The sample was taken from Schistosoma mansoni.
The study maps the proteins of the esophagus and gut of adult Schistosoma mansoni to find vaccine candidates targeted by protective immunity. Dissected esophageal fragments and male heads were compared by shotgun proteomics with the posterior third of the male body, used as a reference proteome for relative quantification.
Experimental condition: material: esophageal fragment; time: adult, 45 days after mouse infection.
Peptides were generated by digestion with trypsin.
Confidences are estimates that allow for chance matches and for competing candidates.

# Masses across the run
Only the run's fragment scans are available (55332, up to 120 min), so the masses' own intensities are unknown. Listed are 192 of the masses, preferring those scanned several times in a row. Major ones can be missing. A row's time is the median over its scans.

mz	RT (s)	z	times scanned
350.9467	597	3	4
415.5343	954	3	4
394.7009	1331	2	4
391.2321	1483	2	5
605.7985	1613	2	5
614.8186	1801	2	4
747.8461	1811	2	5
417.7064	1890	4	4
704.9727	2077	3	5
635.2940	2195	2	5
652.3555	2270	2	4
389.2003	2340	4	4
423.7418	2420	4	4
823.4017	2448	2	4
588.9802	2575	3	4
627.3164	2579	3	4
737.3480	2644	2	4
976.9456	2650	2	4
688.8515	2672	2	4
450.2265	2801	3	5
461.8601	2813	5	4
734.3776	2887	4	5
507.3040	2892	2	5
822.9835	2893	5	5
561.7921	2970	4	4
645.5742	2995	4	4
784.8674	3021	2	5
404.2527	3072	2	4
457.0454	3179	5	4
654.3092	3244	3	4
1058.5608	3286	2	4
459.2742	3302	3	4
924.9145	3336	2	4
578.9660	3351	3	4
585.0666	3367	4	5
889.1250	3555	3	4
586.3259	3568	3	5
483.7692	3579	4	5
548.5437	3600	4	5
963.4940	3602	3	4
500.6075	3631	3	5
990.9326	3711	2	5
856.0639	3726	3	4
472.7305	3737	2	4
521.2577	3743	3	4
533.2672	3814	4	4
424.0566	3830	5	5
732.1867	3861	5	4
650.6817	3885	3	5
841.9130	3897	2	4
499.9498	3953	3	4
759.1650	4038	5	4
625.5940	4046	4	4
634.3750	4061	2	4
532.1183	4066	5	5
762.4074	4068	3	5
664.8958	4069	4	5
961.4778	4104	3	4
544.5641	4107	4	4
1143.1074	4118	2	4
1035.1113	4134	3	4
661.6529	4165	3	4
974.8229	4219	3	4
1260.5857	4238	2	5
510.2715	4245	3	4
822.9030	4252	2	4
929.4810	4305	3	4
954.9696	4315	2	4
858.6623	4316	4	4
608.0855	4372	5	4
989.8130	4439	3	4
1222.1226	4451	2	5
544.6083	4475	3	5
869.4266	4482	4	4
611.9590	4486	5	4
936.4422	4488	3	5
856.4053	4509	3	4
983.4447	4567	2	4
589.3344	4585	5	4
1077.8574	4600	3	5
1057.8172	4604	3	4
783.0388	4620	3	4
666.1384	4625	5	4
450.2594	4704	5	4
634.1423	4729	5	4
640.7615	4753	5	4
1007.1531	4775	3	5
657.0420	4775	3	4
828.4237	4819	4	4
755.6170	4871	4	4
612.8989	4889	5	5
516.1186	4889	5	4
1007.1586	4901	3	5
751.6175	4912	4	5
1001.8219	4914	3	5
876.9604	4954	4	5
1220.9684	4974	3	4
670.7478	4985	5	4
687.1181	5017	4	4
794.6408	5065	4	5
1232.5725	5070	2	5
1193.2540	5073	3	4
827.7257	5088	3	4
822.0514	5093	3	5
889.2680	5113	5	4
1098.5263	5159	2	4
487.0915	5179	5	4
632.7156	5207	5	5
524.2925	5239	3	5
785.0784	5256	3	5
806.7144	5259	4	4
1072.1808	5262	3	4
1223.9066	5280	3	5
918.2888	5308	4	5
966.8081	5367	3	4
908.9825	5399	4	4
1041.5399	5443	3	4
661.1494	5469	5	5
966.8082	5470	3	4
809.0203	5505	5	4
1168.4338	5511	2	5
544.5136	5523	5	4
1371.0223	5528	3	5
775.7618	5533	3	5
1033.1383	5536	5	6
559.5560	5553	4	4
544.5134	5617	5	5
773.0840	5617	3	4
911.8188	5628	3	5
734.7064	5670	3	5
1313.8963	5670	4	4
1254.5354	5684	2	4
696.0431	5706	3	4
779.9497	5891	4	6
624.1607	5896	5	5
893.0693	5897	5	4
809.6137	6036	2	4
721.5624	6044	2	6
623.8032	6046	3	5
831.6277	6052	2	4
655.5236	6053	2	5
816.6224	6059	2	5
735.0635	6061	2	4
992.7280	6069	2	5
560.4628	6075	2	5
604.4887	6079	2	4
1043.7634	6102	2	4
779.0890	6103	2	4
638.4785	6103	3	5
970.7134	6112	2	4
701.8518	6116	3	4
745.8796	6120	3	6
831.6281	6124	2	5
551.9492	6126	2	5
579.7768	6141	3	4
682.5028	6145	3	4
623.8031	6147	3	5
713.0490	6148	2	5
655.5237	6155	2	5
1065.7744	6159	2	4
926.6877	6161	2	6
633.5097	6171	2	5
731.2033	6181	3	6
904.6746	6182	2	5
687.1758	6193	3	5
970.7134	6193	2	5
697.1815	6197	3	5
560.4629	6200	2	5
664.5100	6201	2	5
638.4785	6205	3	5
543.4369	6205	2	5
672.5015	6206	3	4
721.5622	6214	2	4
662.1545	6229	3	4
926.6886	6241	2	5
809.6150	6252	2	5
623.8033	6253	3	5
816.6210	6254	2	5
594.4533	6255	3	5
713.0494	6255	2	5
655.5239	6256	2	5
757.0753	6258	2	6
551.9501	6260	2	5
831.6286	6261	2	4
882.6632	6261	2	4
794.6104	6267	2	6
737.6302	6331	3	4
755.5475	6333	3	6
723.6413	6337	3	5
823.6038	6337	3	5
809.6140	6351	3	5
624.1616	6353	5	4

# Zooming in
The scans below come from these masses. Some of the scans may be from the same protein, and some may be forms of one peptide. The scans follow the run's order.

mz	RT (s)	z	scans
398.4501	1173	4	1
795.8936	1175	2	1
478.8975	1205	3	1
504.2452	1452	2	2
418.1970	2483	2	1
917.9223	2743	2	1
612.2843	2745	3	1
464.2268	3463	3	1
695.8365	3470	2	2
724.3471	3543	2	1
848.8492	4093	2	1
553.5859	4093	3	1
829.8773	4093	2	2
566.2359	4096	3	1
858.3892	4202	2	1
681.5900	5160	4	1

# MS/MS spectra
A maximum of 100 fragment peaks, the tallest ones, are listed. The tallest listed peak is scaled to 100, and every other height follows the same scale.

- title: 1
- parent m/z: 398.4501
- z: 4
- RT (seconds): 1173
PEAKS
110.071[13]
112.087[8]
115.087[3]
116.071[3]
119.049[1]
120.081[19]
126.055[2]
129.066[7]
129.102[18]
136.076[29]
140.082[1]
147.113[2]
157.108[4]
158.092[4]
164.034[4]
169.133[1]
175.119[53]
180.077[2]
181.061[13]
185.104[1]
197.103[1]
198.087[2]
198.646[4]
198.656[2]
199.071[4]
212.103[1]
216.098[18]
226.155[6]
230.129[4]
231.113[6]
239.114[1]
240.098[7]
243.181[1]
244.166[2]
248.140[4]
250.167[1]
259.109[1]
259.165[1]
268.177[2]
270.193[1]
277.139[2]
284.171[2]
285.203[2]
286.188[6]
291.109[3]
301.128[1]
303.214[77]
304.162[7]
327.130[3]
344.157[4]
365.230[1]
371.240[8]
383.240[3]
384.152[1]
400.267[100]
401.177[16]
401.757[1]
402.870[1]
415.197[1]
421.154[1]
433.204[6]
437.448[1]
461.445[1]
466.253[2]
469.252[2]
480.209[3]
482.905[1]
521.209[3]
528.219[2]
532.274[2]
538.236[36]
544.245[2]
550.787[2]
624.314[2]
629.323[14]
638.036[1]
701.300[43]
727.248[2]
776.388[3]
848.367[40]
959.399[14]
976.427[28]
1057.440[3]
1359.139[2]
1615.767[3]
Top hit: SQQFYHREDPKR - 99%
Peaks accounted for: y1 = 175.119, y2 = 303.214, y3 = 400.267, y7²⁺ = 469.252, y8²⁺ = 550.787, y9²⁺ = 624.314, b2 = 216.098, b3 = 344.157, y1-H2O = 157.108, y1-NH3 = 158.092, y2-H2O = 285.203, y2-NH3 = 286.188, y3-NH3 = 383.240, b2-H2O = 198.087, b2-NH3 = 199.071, b3-NH3 = 327.130, PK internal = 226.155, YH internal = 301.128, RED internal = 401.177, HRED internal = 538.236, imm. H = 110.071, imm. R-NH3 = 112.087, imm. F = 120.081, imm. Y = 136.076

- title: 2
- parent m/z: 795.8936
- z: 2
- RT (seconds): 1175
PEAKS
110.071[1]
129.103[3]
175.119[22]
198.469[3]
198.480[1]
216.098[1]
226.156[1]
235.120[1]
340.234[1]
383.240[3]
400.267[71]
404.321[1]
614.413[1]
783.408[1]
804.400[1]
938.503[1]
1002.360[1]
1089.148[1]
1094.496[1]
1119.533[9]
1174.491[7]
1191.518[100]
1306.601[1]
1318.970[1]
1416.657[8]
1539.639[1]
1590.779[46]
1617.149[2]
Same neutral mass as scan 1, at another charge and at about the same time. Recurring here: scan 1's b2, y1 and y3.
Top hit: SQQFYHREDPKR - 90%
Peaks accounted for: y1 = 175.119, y3 = 400.267, b2 = 216.098, b9 = 1191.518, b11 = 1416.657, y3-NH3 = 383.240, y6-NH3 = 783.408, b9-NH3 = 1174.491, parent = 1590.779, PK internal = 226.156, imm. H = 110.071

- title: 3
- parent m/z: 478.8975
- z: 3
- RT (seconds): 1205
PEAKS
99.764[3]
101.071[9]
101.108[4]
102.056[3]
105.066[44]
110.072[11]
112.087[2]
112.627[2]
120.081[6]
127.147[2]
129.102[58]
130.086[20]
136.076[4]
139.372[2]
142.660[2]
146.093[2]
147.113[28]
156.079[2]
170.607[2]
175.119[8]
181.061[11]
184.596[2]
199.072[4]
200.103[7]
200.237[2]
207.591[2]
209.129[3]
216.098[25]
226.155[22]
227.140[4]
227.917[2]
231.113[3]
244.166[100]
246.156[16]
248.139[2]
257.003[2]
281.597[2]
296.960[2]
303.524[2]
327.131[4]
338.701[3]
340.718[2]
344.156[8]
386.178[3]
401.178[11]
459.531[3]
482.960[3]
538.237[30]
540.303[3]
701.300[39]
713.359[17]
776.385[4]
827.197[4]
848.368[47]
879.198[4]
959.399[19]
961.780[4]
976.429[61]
Against scan 1, this peptide measures about 156.10 Da lighter. The peaks in common include that scan's b2 and b3. Shifted by that mass: that scan's y2 to 147.113 (y1 here), y3 to 244.166 (y2 here).
Top hit: SQQFYHREDPK - 90%
Peaks accounted for: y1 = 147.113, y2 = 244.166, b2 = 216.098, b3 = 344.156, y1-H2O = 129.102, y1-NH3 = 130.086, y2-H2O = 226.155, y2-NH3 = 227.140, b2-NH3 = 199.072, b3-NH3 = 327.131, RED internal = 401.178, HRED internal = 538.237, imm. Q = 101.071, imm. K = 101.108, imm. E = 102.056, imm. H = 110.072, imm. R-NH3 = 112.087, imm. F = 120.081, imm. Y = 136.076

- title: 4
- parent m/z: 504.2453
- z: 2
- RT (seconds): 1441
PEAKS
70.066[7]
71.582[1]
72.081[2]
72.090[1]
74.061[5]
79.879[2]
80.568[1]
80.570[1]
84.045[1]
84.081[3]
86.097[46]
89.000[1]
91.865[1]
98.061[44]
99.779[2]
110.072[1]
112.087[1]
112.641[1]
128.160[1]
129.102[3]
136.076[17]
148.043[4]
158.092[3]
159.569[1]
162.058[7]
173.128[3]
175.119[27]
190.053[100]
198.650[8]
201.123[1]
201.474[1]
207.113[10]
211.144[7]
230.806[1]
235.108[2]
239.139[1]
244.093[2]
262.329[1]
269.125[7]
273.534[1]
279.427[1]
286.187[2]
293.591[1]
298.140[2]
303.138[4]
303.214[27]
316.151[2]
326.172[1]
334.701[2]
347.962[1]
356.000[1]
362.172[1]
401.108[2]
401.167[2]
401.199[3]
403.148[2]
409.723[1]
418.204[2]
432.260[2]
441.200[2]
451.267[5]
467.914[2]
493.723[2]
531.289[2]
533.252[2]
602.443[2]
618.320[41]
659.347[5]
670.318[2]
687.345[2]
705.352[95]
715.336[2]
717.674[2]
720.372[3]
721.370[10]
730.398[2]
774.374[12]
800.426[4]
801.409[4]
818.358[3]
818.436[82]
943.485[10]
Top hit: [Acetyl]-M[Oxidation]LSDAEKR - 99%
Peaks accounted for: y1 = 175.119, y2 = 303.214, y3 = 432.260, y5 = 618.320, y6 = 705.352, y7 = 818.436, y7²⁺ = 409.723, b1 = 190.053, b2 = 303.138, y1-NH3 = 158.092, y2-NH3 = 286.187, y6-H2O = 687.345, y7-H2O = 800.426, y7-NH3 = 801.409, b2-CH4SO = 239.139, b3-CH4SO = 326.172, b4-CH4SO = 441.200, a1 = 162.058, a3 = 362.172, LS-CO internal = 173.128, LS internal = 201.123, LSD-H2O internal = 298.140, LSD internal = 316.151, SDAE internal = 403.148, imm. E-H2O = 84.045, imm. K-NH3 = 84.081, imm. L/I = 86.097, imm. R-NH3 = 112.087

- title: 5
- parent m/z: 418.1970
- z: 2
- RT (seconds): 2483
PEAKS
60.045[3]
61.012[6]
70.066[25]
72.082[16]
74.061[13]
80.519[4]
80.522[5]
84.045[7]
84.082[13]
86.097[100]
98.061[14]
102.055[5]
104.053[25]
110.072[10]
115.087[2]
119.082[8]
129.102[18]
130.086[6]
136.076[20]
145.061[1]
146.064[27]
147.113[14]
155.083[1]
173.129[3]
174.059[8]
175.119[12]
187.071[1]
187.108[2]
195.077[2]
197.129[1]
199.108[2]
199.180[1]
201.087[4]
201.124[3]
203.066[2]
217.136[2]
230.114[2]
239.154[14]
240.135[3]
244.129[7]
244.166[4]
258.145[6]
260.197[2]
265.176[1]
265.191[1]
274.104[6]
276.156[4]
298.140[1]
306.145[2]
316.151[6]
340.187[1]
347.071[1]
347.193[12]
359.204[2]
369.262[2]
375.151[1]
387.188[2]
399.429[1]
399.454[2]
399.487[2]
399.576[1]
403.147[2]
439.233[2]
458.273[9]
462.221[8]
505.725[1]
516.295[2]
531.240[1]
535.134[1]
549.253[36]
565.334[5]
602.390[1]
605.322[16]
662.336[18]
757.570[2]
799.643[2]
Top hit: [Acetyl]-MLSDAEK - 99%
Peaks accounted for: y1 = 147.113, y2 = 276.156, y3 = 347.193, y4 = 462.221, y5 = 549.253, y6 = 662.336, b1 = 174.059, y1-H2O = 129.102, y1-NH3 = 130.086, y2-H2O = 258.145, y5-H2O = 531.240, a1 = 146.064, LS-CO internal = 173.129, DA internal = 187.071, AE internal = 201.087, LS internal = 201.124, SD internal = 203.066, SDA internal = 274.104, LSD-H2O internal = 298.140, LSD internal = 316.151, LSDA internal = 387.188, SDAE internal = 403.147, imm. S = 60.045, imm. E-H2O = 84.045, imm. K-NH3 = 84.082, imm. L/I = 86.097, imm. E = 102.055, imm. M = 104.053

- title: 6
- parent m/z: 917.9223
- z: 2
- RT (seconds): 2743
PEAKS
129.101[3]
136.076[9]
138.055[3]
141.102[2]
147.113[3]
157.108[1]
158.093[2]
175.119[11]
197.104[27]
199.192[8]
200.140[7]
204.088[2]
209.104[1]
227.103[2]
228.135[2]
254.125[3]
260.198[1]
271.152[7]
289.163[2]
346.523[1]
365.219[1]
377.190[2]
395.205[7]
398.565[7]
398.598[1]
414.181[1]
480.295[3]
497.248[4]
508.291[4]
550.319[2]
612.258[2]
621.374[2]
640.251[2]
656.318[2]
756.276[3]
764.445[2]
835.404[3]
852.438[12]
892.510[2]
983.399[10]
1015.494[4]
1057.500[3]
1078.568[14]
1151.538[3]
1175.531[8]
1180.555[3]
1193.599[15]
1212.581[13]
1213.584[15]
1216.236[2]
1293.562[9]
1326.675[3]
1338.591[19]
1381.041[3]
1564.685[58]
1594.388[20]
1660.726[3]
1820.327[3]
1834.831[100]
Top hit: [Carbamidomethyl]-GRPEYC[Carbamidomethyl]YPVNFYGR - 70%
Peaks accounted for: y1 = 175.119, y3 = 395.205, y5 = 656.318, y7 = 852.438, y8 = 1015.494, y9 = 1175.531, y10 = 1338.591, y12 = 1564.685, b2 = 271.152, b4 = 497.248, b7 = 983.399, b10 = 1293.562, b13 = 1660.726, y1-H2O = 157.108, y1-NH3 = 158.093, y3-H2O = 377.190, y7-NH3 = 835.404, b2-NH3 = 254.125, parent = 1834.831, imm. Y = 136.076

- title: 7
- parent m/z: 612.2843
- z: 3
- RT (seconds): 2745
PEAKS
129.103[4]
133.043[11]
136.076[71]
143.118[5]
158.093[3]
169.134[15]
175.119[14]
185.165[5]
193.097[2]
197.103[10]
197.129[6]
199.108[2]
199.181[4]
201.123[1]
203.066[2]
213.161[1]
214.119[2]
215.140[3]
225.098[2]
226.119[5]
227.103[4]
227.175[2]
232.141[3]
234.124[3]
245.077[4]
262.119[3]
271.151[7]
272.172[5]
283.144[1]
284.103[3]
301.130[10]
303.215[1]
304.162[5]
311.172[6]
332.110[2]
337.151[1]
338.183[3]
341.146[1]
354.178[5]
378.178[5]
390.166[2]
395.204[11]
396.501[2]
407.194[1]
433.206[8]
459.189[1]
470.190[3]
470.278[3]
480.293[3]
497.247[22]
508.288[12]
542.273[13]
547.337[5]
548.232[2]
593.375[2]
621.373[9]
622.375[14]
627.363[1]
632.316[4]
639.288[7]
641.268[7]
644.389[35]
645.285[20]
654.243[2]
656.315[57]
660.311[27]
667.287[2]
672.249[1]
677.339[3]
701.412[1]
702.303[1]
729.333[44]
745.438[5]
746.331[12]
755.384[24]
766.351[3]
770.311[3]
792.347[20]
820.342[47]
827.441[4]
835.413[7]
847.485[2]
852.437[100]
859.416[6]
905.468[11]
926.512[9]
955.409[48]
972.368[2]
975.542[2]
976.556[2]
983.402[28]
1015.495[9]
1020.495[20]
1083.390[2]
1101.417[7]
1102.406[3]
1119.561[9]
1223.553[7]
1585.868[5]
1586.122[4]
Top hit: [Carbamidomethyl]-GRPEYC[Carbamidomethyl]YPVNFYGR - 65%
Peaks accounted for: y1 = 175.119, y2 = 232.141, y3 = 395.204, y4 = 542.273, y5 = 656.315, y6 = 755.384, y7 = 852.437, y8 = 1015.495, b2 = 271.151, b4 = 497.247, b5 = 660.311, b6 = 820.342, b7 = 983.402, y1-NH3 = 158.093, y3-NH3 = 378.178, y5-NH3 = 639.288, y7-NH3 = 835.413, a5 = 632.316, a6 = 792.347, a7 = 955.409, PV-CO internal = 169.134, PV internal = 197.129, PE-CO internal = 199.108, VN internal = 214.119, PE internal = 227.103, NF-CO internal = 234.124, NF internal = 262.119, PVN internal = 311.172, PEY internal = 390.166, imm. C(cam) = 133.043, imm. Y = 136.076

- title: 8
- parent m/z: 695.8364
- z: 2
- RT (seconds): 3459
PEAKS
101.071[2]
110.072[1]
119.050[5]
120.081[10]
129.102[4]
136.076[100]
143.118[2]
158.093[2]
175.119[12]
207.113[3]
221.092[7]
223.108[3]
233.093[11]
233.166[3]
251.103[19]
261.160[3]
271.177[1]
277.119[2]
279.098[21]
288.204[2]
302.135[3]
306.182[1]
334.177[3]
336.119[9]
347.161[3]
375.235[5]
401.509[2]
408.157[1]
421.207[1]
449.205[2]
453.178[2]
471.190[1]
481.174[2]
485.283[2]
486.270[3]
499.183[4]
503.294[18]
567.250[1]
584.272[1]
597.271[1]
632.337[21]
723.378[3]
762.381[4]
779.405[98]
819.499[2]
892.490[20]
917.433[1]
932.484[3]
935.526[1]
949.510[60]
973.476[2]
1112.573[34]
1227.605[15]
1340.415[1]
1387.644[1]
Top hit: YDYGIFEQSIR - 99%
Peaks accounted for: y1 = 175.119, y2 = 288.204, y3 = 375.235, y4 = 503.294, y5 = 632.337, y6 = 779.405, y7 = 892.490, y8 = 949.510, y9 = 1112.573, y10 = 1227.605, b2 = 279.098, b4 = 499.183, y1-NH3 = 158.093, y2-NH3 = 271.177, y4-H2O = 485.283, y4-NH3 = 486.270, y6-NH3 = 762.381, y8-NH3 = 932.484, b4-H2O = 481.174, a2 = 251.103, a4 = 471.190, YG internal = 221.092, IF-CO internal = 233.166, IF internal = 261.160, FE internal = 277.119, YGI internal = 334.177, DYG internal = 336.119, DYGI internal = 449.205, imm. Q = 101.071, imm. F = 120.081, imm. Y = 136.076

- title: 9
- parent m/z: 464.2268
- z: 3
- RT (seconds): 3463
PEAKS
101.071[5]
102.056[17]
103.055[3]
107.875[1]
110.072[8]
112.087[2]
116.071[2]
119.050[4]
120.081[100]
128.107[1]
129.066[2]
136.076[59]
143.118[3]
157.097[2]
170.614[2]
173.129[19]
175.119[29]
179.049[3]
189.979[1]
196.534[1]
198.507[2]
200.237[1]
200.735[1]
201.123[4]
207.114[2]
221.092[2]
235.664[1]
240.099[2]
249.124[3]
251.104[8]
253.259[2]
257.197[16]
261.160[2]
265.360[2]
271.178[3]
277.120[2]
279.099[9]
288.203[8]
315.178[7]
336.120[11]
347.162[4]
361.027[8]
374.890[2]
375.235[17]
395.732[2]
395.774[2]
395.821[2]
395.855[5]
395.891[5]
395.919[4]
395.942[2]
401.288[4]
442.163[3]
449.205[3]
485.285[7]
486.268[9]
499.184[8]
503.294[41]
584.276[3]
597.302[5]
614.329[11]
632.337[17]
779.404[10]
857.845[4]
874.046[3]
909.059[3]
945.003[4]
Same neutral mass as scan 8, in a different charge state and at about the same time. The peaks in common include that scan's b2, b4, y1, y2, y3, y4, y5 and y6.
Top hit: YDYGIFEQSIR - 99%
Peaks accounted for: y1 = 175.119, y2 = 288.203, y3 = 375.235, y4 = 503.294, y5 = 632.337, y6 = 779.404, b2 = 279.099, b3 = 442.163, b4 = 499.184, y2-NH3 = 271.178, y4-H2O = 485.285, y4-NH3 = 486.268, y5-H2O = 614.329, a2 = 251.104, SI-CO internal = 173.129, SI internal = 201.123, YG internal = 221.092, FE-CO internal = 249.124, IF internal = 261.160, FE internal = 277.120, DYG internal = 336.120, DYGI internal = 449.205, imm. Q = 101.071, imm. E = 102.056, imm. R-NH3 = 112.087, imm. F = 120.081, imm. Y = 136.076

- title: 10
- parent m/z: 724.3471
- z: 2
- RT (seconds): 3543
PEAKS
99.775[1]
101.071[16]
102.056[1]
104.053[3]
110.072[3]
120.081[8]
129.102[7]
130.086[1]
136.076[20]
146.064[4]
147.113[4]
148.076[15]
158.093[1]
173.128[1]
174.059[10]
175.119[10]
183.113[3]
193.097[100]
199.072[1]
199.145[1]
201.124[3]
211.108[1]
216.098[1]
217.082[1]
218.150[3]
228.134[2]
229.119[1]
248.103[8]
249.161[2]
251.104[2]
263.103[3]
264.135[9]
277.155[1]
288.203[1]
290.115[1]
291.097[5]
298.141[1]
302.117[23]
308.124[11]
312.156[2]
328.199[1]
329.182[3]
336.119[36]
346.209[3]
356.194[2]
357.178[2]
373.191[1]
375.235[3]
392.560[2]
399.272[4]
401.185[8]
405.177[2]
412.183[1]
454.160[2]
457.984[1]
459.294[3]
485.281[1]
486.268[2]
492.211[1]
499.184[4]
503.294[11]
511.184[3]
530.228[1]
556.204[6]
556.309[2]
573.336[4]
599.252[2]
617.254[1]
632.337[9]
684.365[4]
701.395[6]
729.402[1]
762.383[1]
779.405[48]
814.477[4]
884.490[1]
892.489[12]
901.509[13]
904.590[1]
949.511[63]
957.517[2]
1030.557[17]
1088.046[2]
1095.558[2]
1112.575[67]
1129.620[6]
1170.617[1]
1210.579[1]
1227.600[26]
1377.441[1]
Compared with scan 9, the neutral mass is about 57.02 Da heavier. Shared peaks include scan 9's y1, y2, y3, y4, y5 and y6. Moved by the same mass: scan 9's b2 to 336.119, b3 to 499.184, b4 to 556.204.
Top hit: [Carbamidomethyl]-YDYGIFEQSIR - 85%
Peaks accounted for: y1 = 175.119, y2 = 288.203, y3 = 375.235, y4 = 503.294, y5 = 632.337, y6 = 779.405, y7 = 892.489, y8 = 949.511, y9 = 1112.575, y10 = 1227.600, b2 = 336.119, b3 = 499.184, b4 = 556.204, y1-NH3 = 158.093, y4-H2O = 485.281, y4-NH3 = 486.268, y6-NH3 = 762.383, y10-NH3 = 1210.579, a1 = 193.097, a2 = 308.124, SI-CO internal = 173.128, SI-H2O internal = 183.113, SI internal = 201.124, QS internal = 216.098, QSI internal = 329.182, FEQ internal = 405.177, FEQS internal = 492.211, imm. Q = 101.071, imm. E = 102.056, imm. F = 120.081, imm. Y = 136.076

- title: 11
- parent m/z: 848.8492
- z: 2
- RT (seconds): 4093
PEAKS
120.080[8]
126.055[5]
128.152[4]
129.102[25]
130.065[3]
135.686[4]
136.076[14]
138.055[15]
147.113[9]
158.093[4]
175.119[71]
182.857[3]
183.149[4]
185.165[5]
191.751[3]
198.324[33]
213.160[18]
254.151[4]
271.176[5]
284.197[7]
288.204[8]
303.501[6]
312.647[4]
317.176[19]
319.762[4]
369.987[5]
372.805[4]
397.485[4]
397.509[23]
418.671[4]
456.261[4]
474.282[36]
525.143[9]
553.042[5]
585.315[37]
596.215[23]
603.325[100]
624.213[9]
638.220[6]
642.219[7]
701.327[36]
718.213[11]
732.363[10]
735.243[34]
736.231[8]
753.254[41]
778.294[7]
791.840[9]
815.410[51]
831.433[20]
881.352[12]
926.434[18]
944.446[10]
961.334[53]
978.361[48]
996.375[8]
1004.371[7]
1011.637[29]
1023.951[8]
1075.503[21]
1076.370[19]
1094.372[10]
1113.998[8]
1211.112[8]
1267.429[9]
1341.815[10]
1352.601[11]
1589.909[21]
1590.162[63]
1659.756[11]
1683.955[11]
Top hit: DGWQVEEPDEWLR plus a calcium ion in place of two protons (+37.947 Da), site not determined - 90%
Peaks accounted for: y1 = 175.119, y2 = 288.204, y3 = 474.282, y4 = 603.325, y6 = 815.410, y7 = 944.446, b4 = 525.143, b5 = 624.213, b6 = 753.254, b9 = 1094.372, y1-NH3 = 158.093, y2-NH3 = 271.176, y4-H2O = 585.315, y5-NH3 = 701.327, y7-H2O = 926.434, b6-H2O = 735.243, b6-NH3 = 736.231, b8-H2O = 961.334, b9-H2O = 1076.370, a5 = 596.215

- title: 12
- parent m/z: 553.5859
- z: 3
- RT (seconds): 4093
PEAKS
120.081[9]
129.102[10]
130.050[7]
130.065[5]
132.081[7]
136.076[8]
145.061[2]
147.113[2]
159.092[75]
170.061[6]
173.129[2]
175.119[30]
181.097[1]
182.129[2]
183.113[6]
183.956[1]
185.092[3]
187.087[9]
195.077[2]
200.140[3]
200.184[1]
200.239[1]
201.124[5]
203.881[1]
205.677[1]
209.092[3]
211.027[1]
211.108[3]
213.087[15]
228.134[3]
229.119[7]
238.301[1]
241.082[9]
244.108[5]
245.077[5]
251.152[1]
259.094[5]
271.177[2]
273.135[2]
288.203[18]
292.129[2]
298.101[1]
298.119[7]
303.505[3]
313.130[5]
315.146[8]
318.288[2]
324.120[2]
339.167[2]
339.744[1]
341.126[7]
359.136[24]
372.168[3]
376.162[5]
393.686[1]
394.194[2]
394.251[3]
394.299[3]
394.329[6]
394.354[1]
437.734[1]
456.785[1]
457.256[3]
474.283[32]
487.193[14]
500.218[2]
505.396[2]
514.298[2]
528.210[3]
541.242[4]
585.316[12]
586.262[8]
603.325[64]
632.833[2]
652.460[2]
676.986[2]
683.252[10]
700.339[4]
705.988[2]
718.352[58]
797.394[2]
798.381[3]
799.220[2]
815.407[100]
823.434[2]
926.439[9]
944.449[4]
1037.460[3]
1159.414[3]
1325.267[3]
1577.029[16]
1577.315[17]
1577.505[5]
Compared with scan 11, the neutral mass is about 37.95 Da lighter. Shared peaks include scan 11's y1, y2, y3, y4, y6 and y7. Moved by the same mass: scan 11's b4 to 487.193, b5 to 586.262.
Top hit: DGWQVEEPDEWLR - 99%
Peaks accounted for: y1 = 175.119, y2 = 288.203, y3 = 474.283, y4 = 603.325, y5 = 718.352, y6 = 815.407, y7 = 944.449, b3 = 359.136, b4 = 487.193, b5 = 586.262, y2-NH3 = 271.177, y3-NH3 = 457.256, y4-H2O = 585.316, y5-H2O = 700.339, y6-H2O = 797.394, y6-NH3 = 798.381, y7-H2O = 926.439, b3-H2O = 341.126, a2 = 145.061, PD-CO internal = 185.092, QV-CO internal = 200.140, VE-CO internal = 201.124, VE-H2O internal = 211.108, PD internal = 213.087, QV internal = 228.134, VE internal = 229.119, EE-H2O internal = 241.082, GW internal = 244.108, DE internal = 245.077, EE internal = 259.094, WQ internal = 315.146, GWQ internal = 372.168, PDEW internal = 528.210, imm. W = 159.092

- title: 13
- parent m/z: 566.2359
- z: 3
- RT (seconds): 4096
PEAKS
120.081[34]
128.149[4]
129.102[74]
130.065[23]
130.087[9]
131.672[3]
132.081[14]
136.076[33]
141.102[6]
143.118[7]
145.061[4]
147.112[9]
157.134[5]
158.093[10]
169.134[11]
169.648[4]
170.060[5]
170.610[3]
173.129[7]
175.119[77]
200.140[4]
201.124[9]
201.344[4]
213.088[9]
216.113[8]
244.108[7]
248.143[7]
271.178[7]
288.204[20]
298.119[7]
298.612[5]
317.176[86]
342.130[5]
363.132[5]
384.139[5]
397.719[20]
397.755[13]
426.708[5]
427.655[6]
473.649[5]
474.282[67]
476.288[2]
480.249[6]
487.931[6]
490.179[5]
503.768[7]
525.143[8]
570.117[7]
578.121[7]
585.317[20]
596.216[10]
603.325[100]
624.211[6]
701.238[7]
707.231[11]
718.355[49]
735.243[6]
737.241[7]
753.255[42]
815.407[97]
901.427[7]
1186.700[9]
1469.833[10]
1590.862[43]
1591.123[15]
The same neutral mass as scan 11, at another charge and at about the same time. The peaks in common include that scan's b4, b5, b6, y1, y2, y3, y4 and y6.
Top hit: DGWQVEEPDEWLR with a calcium ion in place of two protons (+37.947 Da) (unlocalised) - 90%
Peaks accounted for: y1 = 175.119, y2 = 288.204, y3 = 474.282, y4 = 603.325, y5 = 718.355, y6 = 815.407, b4 = 525.143, b5 = 624.211, b6 = 753.255, y1-NH3 = 158.093, y2-NH3 = 271.178, y4-H2O = 585.317, b6-H2O = 735.243, a5 = 596.216, PD internal = 213.088, GW-CO internal = 216.113, GW internal = 244.108, EPD internal = 342.130

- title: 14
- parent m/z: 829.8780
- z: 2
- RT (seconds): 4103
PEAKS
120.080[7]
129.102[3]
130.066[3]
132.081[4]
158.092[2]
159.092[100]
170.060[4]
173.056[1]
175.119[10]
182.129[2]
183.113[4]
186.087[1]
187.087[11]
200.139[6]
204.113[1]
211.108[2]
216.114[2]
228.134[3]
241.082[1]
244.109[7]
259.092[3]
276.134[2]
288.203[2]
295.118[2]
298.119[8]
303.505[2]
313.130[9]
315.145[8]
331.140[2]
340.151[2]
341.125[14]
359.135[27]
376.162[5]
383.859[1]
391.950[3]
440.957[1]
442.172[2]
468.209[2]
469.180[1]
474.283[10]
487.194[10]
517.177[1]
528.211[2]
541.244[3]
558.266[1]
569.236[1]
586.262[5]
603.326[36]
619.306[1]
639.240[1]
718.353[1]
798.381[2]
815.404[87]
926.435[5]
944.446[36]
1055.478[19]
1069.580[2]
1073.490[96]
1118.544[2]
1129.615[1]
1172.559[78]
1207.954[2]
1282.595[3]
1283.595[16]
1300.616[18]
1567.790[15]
The same neutral mass as scan 12, at another charge and at about the same time. The peaks in common include scan 12's b5, y1, y2, y3, y4, y5, y6 and y7.
Top hit: DGWQVEEPDEWLR - 99%
Peaks accounted for: y1 = 175.119, y2 = 288.203, y3 = 474.283, y4 = 603.326, y5 = 718.353, y6 = 815.404, y7 = 944.446, y8 = 1073.490, y9 = 1172.559, y10 = 1300.616, b2 = 173.056, b3 = 359.135, b4 = 487.194, b5 = 586.262, y1-NH3 = 158.092, y6-NH3 = 798.381, y7-H2O = 926.435, y8-H2O = 1055.478, y10-H2O = 1282.595, y10-NH3 = 1283.595, b3-H2O = 341.125, b4-H2O = 469.180, b5-NH3 = 569.236, a3 = 331.140, a5 = 558.266, QV-CO internal = 200.139, GW-CO internal = 216.114, QV internal = 228.134, EE-H2O internal = 241.082, GW internal = 244.109, EE internal = 259.092, WQ internal = 315.145, PDEW internal = 528.211, imm. W = 159.092

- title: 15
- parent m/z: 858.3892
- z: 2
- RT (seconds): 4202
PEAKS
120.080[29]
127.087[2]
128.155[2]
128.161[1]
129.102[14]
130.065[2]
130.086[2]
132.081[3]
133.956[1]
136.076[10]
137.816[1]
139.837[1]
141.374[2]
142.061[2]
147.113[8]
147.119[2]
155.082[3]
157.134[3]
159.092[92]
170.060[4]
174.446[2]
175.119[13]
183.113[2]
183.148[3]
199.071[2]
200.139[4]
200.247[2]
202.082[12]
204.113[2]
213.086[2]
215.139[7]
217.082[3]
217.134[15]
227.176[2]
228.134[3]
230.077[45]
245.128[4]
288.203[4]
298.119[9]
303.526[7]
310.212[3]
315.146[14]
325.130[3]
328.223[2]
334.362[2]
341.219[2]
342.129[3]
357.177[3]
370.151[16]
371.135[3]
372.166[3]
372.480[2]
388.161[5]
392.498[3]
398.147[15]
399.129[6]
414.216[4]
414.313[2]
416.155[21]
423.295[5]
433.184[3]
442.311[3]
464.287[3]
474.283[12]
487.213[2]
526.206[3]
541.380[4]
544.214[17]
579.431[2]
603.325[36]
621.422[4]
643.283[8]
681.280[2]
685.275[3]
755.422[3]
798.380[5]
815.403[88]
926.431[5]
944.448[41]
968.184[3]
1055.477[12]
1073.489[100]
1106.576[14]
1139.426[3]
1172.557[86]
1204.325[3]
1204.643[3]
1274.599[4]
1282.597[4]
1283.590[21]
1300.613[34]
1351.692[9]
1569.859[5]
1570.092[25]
Against scan 14, the neutral mass is about 57.02 Da heavier. Recurring here: that scan's y2, y3, y4, y6, y7, y8, y9 and y10. Moved by the same mass: scan 14's b2 to 230.077, b3 to 416.155, b4 to 544.214, b5 to 643.283.
Top hit: [Carbamidomethyl]-DGWQVEEPDEWLR - 70%
Peaks accounted for: y1 = 175.119, y2 = 288.203, y3 = 474.283, y4 = 603.325, y6 = 815.403, y7 = 944.448, y8 = 1073.489, y9 = 1172.557, y10 = 1300.613, b2 = 230.077, b3 = 416.155, b4 = 544.214, b5 = 643.283, y6-NH3 = 798.380, y7-H2O = 926.431, y8-H2O = 1055.477, y10-H2O = 1282.597, y10-NH3 = 1283.590, b3-H2O = 398.147, b4-H2O = 526.206, a2 = 202.082, a3 = 388.161, QV-CO internal = 200.139, PD internal = 213.086, QV internal = 228.134, WQ internal = 315.146, EPD internal = 342.129, QVE internal = 357.177, GWQ internal = 372.166, WQV internal = 414.216, imm. W = 159.092

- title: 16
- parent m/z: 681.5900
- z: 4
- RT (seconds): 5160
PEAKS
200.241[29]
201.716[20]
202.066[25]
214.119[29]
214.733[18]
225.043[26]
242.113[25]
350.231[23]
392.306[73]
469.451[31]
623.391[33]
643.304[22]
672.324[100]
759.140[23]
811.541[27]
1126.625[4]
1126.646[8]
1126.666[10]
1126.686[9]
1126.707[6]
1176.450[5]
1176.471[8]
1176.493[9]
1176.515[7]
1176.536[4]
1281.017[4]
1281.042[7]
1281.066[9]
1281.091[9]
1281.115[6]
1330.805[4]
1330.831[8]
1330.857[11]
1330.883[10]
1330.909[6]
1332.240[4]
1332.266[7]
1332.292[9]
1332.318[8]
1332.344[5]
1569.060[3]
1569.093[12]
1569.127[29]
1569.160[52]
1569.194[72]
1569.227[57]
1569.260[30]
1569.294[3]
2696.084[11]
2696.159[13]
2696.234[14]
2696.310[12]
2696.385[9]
Top hit: NVATSLDFYQALARTVWDHLC[Carbamidomethyl]SR - 60%
Peaks accounted for: y5 = 672.324, b2 = 214.119

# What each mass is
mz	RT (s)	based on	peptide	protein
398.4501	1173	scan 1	SQQFYHREDPKR	Alpha-1,4 glucan phosphorylase (A0A3Q0KNL7)
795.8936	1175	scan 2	SQQFYHREDPKR	Alpha-1,4 glucan phosphorylase (A0A3Q0KNL7)
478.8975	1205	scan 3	SQQFYHREDPK	Alpha-1,4 glucan phosphorylase (A0A3Q0KNL7)
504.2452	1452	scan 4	[Acetyl]-M[Oxidation]LSDAEKR	Alpha-1,4 glucan phosphorylase (A0A3Q0KNL7)
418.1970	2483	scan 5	[Acetyl]-MLSDAEK	Alpha-1,4 glucan phosphorylase (A0A3Q0KNL7)
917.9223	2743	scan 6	[Carbamidomethyl]-GRPEYC[Carbamidomethyl]YPVNFYGR (uncertain)	Alpha-1,4 glucan phosphorylase (A0A3Q0KNL7), if the peptide is right
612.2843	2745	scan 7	[Carbamidomethyl]-GRPEYC[Carbamidomethyl]YPVNFYGR (uncertain)	Alpha-1,4 glucan phosphorylase (A0A3Q0KNL7), if the peptide is right
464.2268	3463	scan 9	YDYGIFEQSIR	Alpha-1,4 glucan phosphorylase (A0A3Q0KNL7)
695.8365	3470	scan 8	YDYGIFEQSIR	Alpha-1,4 glucan phosphorylase (A0A3Q0KNL7)
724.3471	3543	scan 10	[Carbamidomethyl]-YDYGIFEQSIR	Alpha-1,4 glucan phosphorylase (A0A3Q0KNL7)
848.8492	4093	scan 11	DGWQVEEPDEWLR with a calcium ion in place of two protons (+37.947 Da) (unlocalised)	Alpha-1,4 glucan phosphorylase (A0A3Q0KNL7)
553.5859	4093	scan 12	DGWQVEEPDEWLR	Alpha-1,4 glucan phosphorylase (A0A3Q0KNL7)
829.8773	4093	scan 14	DGWQVEEPDEWLR	Alpha-1,4 glucan phosphorylase (A0A3Q0KNL7)
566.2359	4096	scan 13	DGWQVEEPDEWLR with a calcium ion in place of two protons (+37.947 Da); the site is not settled	Alpha-1,4 glucan phosphorylase (A0A3Q0KNL7)
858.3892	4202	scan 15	[Carbamidomethyl]-DGWQVEEPDEWLR (uncertain)	Alpha-1,4 glucan phosphorylase (A0A3Q0KNL7), if the peptide is right
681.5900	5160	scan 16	NVATSLDFYQALARTVWDHLC[Carbamidomethyl]SR (uncertain)	Alpha-1,4 glucan phosphorylase (A0A3Q0KNL7), if the peptide is right

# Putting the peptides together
- Scans 1, 2, 3, 4, 5, 8, 9, 10, 11, 12, 13 and 14: 6 peptides of Alpha-1,4 glucan phosphorylase (A0A3Q0KNL7). These scans cover residues 1-8, 68-79 and 159-182 of its 841 residues. Scans 6, 7, 15 and 16 may belong here too.